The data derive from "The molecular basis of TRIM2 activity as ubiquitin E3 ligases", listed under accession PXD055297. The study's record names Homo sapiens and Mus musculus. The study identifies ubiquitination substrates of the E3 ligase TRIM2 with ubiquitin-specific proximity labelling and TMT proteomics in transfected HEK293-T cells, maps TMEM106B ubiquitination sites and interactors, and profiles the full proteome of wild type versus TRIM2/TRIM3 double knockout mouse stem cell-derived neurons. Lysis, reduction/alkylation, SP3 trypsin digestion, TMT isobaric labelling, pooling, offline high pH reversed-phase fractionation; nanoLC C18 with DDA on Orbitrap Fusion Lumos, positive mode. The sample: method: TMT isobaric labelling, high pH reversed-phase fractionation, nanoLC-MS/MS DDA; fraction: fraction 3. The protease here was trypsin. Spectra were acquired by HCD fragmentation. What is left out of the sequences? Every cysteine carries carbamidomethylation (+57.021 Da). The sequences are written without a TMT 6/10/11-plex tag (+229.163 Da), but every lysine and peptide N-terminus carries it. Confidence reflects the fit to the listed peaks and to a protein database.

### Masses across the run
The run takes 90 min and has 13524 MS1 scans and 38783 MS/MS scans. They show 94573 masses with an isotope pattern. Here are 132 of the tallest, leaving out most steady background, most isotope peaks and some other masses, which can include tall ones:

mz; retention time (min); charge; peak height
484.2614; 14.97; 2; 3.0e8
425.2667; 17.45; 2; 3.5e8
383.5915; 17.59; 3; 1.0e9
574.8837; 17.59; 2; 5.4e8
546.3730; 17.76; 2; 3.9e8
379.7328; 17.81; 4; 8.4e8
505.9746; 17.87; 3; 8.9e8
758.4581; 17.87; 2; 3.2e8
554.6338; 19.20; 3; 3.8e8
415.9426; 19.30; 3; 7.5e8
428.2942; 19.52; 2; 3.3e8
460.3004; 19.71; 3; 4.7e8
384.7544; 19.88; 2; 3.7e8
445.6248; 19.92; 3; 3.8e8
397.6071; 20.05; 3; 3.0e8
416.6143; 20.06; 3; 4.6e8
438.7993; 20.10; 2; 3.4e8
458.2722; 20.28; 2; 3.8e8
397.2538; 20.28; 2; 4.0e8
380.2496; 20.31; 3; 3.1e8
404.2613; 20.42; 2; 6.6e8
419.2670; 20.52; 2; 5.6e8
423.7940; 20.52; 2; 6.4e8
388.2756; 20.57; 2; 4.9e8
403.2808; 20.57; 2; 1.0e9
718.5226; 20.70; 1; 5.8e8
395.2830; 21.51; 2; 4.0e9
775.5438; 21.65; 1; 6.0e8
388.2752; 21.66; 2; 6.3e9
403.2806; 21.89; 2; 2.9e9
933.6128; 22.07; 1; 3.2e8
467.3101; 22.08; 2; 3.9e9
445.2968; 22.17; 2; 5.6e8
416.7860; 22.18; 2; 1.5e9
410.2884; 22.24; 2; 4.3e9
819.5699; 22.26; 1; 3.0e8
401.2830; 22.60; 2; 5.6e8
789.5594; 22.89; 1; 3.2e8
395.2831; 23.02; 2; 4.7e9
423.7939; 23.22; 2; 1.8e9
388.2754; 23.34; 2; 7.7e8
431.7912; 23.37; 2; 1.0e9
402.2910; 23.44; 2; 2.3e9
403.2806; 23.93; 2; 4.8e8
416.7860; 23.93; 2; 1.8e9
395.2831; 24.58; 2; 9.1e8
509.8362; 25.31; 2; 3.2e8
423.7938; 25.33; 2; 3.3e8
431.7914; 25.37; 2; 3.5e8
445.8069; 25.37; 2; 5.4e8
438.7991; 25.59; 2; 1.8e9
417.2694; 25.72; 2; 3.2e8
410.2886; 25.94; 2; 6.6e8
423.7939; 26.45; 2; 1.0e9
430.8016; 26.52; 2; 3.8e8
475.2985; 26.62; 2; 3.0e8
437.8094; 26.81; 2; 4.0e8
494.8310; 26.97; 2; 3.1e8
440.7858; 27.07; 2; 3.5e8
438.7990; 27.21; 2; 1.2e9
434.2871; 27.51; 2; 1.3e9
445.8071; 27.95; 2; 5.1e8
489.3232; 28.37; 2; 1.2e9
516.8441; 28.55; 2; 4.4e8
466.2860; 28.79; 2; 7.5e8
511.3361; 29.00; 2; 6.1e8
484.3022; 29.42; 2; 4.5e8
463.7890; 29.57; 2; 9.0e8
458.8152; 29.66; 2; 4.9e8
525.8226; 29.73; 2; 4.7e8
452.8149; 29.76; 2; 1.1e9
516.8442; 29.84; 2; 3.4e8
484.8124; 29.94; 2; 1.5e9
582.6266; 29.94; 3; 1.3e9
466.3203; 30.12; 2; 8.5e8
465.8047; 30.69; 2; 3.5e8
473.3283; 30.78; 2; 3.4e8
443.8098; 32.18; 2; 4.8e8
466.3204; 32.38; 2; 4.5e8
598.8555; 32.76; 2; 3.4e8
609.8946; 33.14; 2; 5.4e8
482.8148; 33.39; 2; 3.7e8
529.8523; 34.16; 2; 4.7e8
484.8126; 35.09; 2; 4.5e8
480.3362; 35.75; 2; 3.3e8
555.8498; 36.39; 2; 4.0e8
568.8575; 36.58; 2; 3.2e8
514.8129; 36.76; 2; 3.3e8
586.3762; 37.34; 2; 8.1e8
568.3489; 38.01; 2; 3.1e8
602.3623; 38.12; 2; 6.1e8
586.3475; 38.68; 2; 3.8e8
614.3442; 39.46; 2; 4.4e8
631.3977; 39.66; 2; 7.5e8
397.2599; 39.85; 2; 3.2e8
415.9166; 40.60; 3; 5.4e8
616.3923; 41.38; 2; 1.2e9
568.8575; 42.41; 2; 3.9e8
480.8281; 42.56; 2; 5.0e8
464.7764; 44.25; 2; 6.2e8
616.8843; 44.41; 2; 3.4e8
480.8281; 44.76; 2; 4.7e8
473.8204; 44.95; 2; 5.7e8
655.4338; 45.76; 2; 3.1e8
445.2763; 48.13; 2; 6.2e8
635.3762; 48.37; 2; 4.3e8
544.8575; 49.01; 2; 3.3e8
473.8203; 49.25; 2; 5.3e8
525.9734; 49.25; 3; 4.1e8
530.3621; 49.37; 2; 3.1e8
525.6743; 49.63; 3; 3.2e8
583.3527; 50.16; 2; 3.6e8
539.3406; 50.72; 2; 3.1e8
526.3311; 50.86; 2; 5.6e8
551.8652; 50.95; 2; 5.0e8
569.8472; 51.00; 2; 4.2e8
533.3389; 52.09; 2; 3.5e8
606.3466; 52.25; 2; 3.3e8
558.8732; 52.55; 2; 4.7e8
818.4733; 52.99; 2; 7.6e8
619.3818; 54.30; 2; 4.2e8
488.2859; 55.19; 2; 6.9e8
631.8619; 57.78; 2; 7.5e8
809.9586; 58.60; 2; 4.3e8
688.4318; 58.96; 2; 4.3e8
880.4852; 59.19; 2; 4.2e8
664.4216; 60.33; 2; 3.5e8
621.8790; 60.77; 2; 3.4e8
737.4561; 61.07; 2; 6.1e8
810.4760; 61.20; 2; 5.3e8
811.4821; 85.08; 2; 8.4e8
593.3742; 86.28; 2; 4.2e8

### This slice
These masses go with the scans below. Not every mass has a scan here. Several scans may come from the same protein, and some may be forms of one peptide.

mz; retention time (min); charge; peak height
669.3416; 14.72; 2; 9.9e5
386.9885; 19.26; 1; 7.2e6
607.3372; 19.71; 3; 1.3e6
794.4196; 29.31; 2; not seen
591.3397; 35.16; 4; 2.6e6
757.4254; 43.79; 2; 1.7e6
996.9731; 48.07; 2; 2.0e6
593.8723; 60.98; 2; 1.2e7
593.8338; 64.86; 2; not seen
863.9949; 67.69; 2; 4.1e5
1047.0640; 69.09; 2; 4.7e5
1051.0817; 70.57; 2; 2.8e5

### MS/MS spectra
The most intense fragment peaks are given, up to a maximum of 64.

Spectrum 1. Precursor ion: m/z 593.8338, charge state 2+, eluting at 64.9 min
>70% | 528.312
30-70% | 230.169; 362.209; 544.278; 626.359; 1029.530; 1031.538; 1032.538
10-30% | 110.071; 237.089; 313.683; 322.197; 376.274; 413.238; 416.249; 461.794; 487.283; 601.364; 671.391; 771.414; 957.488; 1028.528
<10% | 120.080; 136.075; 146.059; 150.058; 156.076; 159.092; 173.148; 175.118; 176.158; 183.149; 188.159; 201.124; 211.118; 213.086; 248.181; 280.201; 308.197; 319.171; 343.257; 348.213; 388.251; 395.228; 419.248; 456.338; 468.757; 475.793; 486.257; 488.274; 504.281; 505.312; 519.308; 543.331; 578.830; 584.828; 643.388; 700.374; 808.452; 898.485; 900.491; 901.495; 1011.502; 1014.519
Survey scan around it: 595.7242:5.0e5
Interpreted peaks:
y1: 150.058
y2: 237.089
y5: 544.278
y6: 700.374
y7: 771.414
b1: 416.249
b2: 487.283
b3: 643.388
b5^2+: 419.248
b6^2+: 475.793
b7^2+: 519.308
b3-NH3: 626.359
b4-NH3^2+: 362.209
a1: 388.251
precursor-H2O^2+: 584.828
internal-PPI: 308.197
internal-PPIS: 395.228
imm W: 159.092
whole tag: 230.169
Peptide call: WARPPISM
Reliability: 98%

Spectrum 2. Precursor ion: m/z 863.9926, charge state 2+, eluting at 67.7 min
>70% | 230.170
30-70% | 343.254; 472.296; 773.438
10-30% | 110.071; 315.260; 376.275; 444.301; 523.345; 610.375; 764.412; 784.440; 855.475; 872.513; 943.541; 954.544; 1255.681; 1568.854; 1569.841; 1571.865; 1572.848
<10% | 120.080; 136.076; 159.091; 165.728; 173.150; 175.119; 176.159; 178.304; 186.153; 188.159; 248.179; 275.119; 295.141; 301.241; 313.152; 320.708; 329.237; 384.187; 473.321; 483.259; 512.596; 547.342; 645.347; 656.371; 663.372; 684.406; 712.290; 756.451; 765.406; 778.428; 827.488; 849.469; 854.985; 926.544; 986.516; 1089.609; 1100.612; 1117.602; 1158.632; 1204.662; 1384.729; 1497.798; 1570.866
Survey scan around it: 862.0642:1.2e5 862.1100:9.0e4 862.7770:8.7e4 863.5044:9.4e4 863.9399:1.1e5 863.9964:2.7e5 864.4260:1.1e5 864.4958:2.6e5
Interpreted peaks:
y1: 376.275
y2: 523.345
y3: 610.375
y4: 773.438
y5: 872.513
y6: 943.541
y8: 1158.632
y9: 1255.681
y10: 1384.729
b1: 343.254
b2: 472.296
b5: 784.440
b6: 855.475
b7: 954.544
b8: 1117.602
a1: 315.260
a2: 444.301
a7: 926.544
a8: 1089.609
precursor-H2O^2+: 854.985
internal-PSQ-H2O: 295.141
internal-PSQ: 313.152
internal-PSQA: 384.187
internal-PSQAV: 483.259
imm F: 120.080
imm Y: 136.076
whole tag: 230.170
Peptide call: IEPSQAVYSFK
Reliability: 99%

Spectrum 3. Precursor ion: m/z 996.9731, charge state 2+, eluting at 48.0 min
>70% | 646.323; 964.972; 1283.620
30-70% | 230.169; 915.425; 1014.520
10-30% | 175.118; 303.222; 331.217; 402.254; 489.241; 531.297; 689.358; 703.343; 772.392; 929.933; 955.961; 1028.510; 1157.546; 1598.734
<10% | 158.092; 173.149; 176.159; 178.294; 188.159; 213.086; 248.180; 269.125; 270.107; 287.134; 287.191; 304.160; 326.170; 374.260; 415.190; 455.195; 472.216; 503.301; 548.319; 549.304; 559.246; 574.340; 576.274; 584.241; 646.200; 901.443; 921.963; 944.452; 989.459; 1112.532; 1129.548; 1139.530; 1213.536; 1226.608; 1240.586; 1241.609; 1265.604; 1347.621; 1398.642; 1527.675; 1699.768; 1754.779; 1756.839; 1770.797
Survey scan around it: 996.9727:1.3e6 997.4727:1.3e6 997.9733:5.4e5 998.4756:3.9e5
Interpreted peaks:
y1: 175.118
y2: 304.160
y4: 489.241
y5: 576.274
y6: 689.358
y12: 1347.621
b1: 331.217
b2: 402.254
b3: 531.297
b4: 646.323
b5: 703.343
b7: 915.425
b8: 1028.510
b9: 1157.546
y1-NH3: 158.092
y2-NH3: 287.134
y3-NH3: 415.190
y4-NH3: 472.216
y5-NH3: 559.246
y7-CH4SO: 772.392
y9-CH4SO: 1014.520
y12-CH4SO: 1283.620
y13-CH4SO: 1398.642
y15-CH4SO: 1598.734
b9-H2O: 1139.530
b10-CH4SO: 1240.586
a1: 303.222
a2: 374.260
a3: 503.301
a9: 1129.548
precursor-CH4SO^2+: 964.972
internal-PD: 213.086
internal-DGP: 270.107
internal-PDL: 326.170
whole tag: 230.169
Peptide call: TAEDGPDLEM[+15.9949]LSGQER
Reliability: 99%

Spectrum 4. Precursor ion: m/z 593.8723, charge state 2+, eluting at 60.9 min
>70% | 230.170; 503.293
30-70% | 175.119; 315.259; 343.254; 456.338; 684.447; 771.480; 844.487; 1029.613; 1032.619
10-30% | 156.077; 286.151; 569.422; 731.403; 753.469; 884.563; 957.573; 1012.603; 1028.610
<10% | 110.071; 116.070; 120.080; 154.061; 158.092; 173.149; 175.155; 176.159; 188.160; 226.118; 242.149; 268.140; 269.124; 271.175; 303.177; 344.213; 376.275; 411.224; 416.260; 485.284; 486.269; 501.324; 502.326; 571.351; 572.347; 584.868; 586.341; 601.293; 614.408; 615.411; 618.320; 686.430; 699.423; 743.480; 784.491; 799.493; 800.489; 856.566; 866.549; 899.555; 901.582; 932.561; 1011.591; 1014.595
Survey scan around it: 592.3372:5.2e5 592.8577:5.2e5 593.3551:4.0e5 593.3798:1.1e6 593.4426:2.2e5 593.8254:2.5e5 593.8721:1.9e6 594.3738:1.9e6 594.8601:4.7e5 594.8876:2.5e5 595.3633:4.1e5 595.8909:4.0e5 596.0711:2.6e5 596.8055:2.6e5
Interpreted peaks:
y1: 175.119
y2: 303.177
y3: 416.260
y4: 503.293
y5: 618.320
y6: 731.403
y7: 844.487
b1: 343.254
b2: 456.338
b3: 569.422
b4: 684.447
b5: 771.480
b6: 884.563
y1-NH3: 158.092
y2-NH3: 286.151
y4-H2O: 485.284
y4-NH3: 486.269
y5-NH3: 601.293
b5-H2O: 753.469
b6-H2O: 866.549
a1: 315.259
a6: 856.566
precursor-H2O^2+: 584.868
internal-IQ: 242.149
whole tag: 230.170
Peptide call: ILIDSIQR
Reliability: 99%

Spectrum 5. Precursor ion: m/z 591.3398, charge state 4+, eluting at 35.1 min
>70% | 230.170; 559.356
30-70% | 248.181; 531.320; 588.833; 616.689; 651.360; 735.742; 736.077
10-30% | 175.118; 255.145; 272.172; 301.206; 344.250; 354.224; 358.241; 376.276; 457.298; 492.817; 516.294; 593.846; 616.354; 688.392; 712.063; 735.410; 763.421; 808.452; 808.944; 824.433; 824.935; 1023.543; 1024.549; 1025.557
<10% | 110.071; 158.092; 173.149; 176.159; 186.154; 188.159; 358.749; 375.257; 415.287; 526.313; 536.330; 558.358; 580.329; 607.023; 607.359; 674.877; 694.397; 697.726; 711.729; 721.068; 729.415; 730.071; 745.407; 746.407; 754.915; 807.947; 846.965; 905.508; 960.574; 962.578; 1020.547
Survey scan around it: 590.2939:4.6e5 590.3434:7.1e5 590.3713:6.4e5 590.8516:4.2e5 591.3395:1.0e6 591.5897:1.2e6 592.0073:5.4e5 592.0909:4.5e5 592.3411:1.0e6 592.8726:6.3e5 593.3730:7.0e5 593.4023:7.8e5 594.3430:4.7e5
Interpreted peaks:
y1: 175.118
y2: 272.172
y4: 516.294
y6: 960.574
y7^2+: 531.320
y8^2+: 588.833
y13^2+: 824.433
b1: 301.206
b5^2+: 457.298
b6^2+: 492.817
b7^2+: 536.330
b8^2+: 593.846
b9^2+: 651.360
b11^2+: 745.407
b12^3+: 616.354
b14^3+: 697.726
b15^3+: 730.071
y1-NH3: 158.092
y2-NH3: 255.145
whole tag: 230.170
b12^3+ isotope: 616.689
y13^2+ isotope: 824.935
Peptide call: AGKPTASDDTSKPFPR
Reliability: 99%

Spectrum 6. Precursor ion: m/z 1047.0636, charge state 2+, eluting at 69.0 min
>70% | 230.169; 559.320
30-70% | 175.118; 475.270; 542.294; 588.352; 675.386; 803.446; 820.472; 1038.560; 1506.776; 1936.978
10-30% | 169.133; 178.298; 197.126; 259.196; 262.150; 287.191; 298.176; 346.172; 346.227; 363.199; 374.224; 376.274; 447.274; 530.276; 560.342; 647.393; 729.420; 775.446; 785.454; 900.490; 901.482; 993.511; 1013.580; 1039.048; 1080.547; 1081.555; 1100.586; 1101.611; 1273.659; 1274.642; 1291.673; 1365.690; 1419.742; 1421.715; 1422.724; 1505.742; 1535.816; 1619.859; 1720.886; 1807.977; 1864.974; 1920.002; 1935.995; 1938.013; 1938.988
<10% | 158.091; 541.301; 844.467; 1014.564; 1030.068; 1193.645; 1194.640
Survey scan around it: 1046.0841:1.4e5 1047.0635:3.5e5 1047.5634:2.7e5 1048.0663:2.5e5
Interpreted peaks:
y1: 175.118
y2: 262.150
y3: 363.199
y5: 559.320
y7: 729.420
y9: 900.490
y10: 1013.580
y11: 1100.586
y14: 1505.742
b1: 287.191
b2: 374.224
b3: 475.270
b4: 588.352
b5: 675.386
b6: 803.446
b7: 993.511
b8: 1080.547
b9: 1193.645
b12: 1421.715
y1-NH3: 158.091
y3-NH3: 346.172
y5-H2O: 541.301
y5-NH3: 542.294
y12-NH3: 1273.659
a1: 259.196
a2: 346.227
a3: 447.274
a5: 647.393
a6: 775.446
precursor-NH3^2+: 1038.560
internal-PV-CO: 169.133
internal-PV: 197.126
internal-PVT: 298.176
whole tag: 230.169
b8 isotope: 1081.555
b9 isotope: 1194.640
b12 isotope: 1422.724
Peptide call: GSTLSQW[+3.9949]SLGNGIPVTSR
Reliability: 90%

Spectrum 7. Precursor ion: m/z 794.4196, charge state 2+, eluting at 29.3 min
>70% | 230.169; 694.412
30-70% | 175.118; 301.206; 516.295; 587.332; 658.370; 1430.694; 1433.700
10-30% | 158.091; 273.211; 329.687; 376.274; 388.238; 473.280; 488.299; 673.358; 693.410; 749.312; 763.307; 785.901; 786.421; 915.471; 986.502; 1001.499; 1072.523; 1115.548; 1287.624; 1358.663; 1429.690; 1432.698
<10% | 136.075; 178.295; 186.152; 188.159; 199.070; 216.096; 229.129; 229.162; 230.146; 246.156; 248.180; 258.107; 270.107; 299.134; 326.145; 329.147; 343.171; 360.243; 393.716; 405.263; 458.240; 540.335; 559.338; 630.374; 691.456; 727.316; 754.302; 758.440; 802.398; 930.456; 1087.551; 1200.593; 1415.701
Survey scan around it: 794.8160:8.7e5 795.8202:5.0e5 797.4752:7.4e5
Interpreted peaks:
y1: 175.118
y2: 246.156
y4: 473.280
y6: 673.358
y7: 802.398
y8: 930.456
y9: 1001.499
y10: 1072.523
y11: 1200.593
y12: 1287.624
b1: 301.206
b2: 388.238
b3: 516.295
b4: 587.332
b5: 658.370
b6: 786.421
b7: 915.471
b8: 986.502
b9: 1115.548
y1-NH3: 158.091
y2-NH3: 229.129
y3-NH3: 343.171
a1: 273.211
a2: 360.243
a3: 488.299
a4: 559.338
a5: 630.374
a9: 1087.551
precursor-NH3^2+: 785.901
internal-SQ: 216.096
internal-QE: 258.107
whole tag: 230.169
Peptide call: ASQAAQEAELNAR
Reliability: 75%
Alternatives: ASQAAQEAEINAR - 25%
The sequence fits with Ile and with Leu.

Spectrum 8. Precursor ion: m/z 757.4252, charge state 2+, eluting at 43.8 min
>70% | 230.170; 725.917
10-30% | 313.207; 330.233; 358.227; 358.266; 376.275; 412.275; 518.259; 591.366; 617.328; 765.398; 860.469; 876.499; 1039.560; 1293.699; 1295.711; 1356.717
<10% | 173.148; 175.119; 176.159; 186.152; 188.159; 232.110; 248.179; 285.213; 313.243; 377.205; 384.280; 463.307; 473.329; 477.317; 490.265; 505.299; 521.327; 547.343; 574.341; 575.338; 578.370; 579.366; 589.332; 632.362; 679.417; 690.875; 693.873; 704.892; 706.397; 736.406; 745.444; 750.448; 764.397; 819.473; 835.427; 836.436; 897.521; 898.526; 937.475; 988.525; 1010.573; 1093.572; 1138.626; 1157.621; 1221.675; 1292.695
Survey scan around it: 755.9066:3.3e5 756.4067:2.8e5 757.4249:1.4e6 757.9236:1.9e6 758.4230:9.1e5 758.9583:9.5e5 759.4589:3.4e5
Interpreted peaks:
y1: 376.275
y2: 477.317
y3: 578.370
y4: 679.417
y5: 750.448
y6: 897.521
b1: 358.227
b2: 518.259
b3: 617.328
b4: 764.397
b5: 835.427
y1-H2O: 358.266
a1: 330.233
a2: 490.265
a3: 589.332
whole tag: 230.170
Peptide call: QCVFATTTK
Reliability: 99%

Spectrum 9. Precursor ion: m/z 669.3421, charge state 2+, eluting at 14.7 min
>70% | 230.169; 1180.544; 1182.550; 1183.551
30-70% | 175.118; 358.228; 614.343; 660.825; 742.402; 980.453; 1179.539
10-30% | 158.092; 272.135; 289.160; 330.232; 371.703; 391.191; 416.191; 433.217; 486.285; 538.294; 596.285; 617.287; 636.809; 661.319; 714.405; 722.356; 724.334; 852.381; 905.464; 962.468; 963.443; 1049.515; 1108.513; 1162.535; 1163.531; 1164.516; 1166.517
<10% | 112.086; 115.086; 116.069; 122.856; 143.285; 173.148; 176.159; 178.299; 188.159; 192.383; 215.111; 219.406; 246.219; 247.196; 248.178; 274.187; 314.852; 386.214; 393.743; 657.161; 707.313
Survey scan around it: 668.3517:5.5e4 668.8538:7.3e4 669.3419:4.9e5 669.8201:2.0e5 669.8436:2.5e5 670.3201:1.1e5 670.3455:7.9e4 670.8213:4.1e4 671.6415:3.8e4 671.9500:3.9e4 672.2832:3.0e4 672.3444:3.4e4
Interpreted peaks:
y1: 175.118
y3: 289.160
y5: 433.217
y6: 596.285
y7: 724.334
y8: 852.381
y9: 980.453
b1: 358.228
b2: 486.285
b3: 614.343
b4: 742.402
b5: 905.464
b7: 1049.515
y1-NH3: 158.092
y2-NH3: 215.111
y3-NH3: 272.135
y5-NH3: 416.191
y7-NH3: 707.313
a1: 330.232
a4: 714.405
precursor-NH3^2+: 660.825
imm R-NH3: 112.086
whole tag: 230.169
Peptide call: QQQQYGSGGR
Reliability: 99%

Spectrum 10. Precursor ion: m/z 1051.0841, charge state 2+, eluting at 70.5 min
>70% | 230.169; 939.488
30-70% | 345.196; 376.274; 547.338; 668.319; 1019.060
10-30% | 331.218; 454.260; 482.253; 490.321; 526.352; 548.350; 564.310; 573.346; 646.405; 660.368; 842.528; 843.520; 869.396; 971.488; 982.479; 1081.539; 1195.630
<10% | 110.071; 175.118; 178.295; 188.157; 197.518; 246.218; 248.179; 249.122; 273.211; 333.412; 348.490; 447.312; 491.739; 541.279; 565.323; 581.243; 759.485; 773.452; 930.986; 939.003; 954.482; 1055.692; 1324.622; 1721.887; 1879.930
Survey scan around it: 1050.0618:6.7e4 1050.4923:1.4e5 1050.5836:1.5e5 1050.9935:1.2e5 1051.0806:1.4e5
Interpreted peaks:
y1: 376.274
y2: 490.321
y3: 547.338
y4: 646.405
y5: 759.485
b1: 345.196
b2: 482.253
b4: 668.319
b6: 869.396
b7: 982.479
b7^2+: 491.739
b8: 1081.539
b8^2+: 541.279
y6-CH4SO: 842.528
b10-NH3: 1324.622
a2: 454.260
a7: 954.482
imm H: 110.071
whole tag: 230.169
Peptide call: DHADSNIVIM[+15.9949]LVGNK picked at isotope +1
Reliability: 99%

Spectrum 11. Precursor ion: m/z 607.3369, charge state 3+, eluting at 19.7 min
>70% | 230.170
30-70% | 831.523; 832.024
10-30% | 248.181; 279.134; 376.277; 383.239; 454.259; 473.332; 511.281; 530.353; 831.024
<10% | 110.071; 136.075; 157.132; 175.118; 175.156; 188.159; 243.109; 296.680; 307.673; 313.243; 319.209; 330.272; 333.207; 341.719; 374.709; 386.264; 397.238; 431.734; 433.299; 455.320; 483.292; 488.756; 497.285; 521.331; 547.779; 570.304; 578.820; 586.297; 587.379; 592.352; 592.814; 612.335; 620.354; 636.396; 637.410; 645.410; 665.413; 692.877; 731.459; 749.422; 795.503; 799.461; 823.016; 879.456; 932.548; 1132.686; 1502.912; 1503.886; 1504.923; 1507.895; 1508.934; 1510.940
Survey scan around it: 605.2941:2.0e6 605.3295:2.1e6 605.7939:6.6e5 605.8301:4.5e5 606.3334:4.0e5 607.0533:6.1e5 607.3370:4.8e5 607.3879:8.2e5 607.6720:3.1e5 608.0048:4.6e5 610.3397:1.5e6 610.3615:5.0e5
Interpreted peaks:
y2: 279.134
y3: 636.396
y4: 799.461
b4: 665.413
b4^2+: 333.207
b5^2+: 397.238
b6^2+: 454.259
b7^2+: 511.281
b8^2+: 592.814
a4: 637.410
imm H: 110.071
imm Y: 136.075
whole tag: 230.170
Peptide call: R[+28.0313]GGHQNNYKPY
Reliability: 75%
Alternatives: something else - 25%

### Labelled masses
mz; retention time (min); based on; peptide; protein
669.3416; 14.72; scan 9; QQQQYGSGGR; Hnrnpab
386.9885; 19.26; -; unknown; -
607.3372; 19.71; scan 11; R[+28.0313]GGHQNNYKPY (uncertain); Hnrnpab, if the peptide is right
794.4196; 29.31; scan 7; ASQAAQEAELNAR (I or L uncertain); Lamc1
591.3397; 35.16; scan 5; AGKPTASDDTSKPFPR; Abl2
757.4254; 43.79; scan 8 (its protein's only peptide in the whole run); QCVFATTTK; Mtf2 (rests on one peptide)
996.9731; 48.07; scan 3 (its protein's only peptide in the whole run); TAEDGPDLEM[+15.9949]LSGQER; Fkbp8 (rests on one peptide)
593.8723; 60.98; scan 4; ILIDSIQR; Ermp1
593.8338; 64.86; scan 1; WARPPISM; Ap2m1
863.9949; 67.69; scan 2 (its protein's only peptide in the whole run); IEPSQAVYSFK; Masp1 (rests on one peptide)
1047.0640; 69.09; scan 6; GSTLSQW[+3.9949]SLGNGIPVTSR; Ermp1
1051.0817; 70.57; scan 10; DHADSNIVIM[+15.9949]LVGNK picked at isotope +1; Rab11b (or a close relative)

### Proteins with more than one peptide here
- Scans 4 and 6: 2 peptides of Endoplasmic reticulum metallopeptidase 1 (Ermp1, Q3UVK0). These scans cover residues 357-364 and 803-820 of its 898 residues.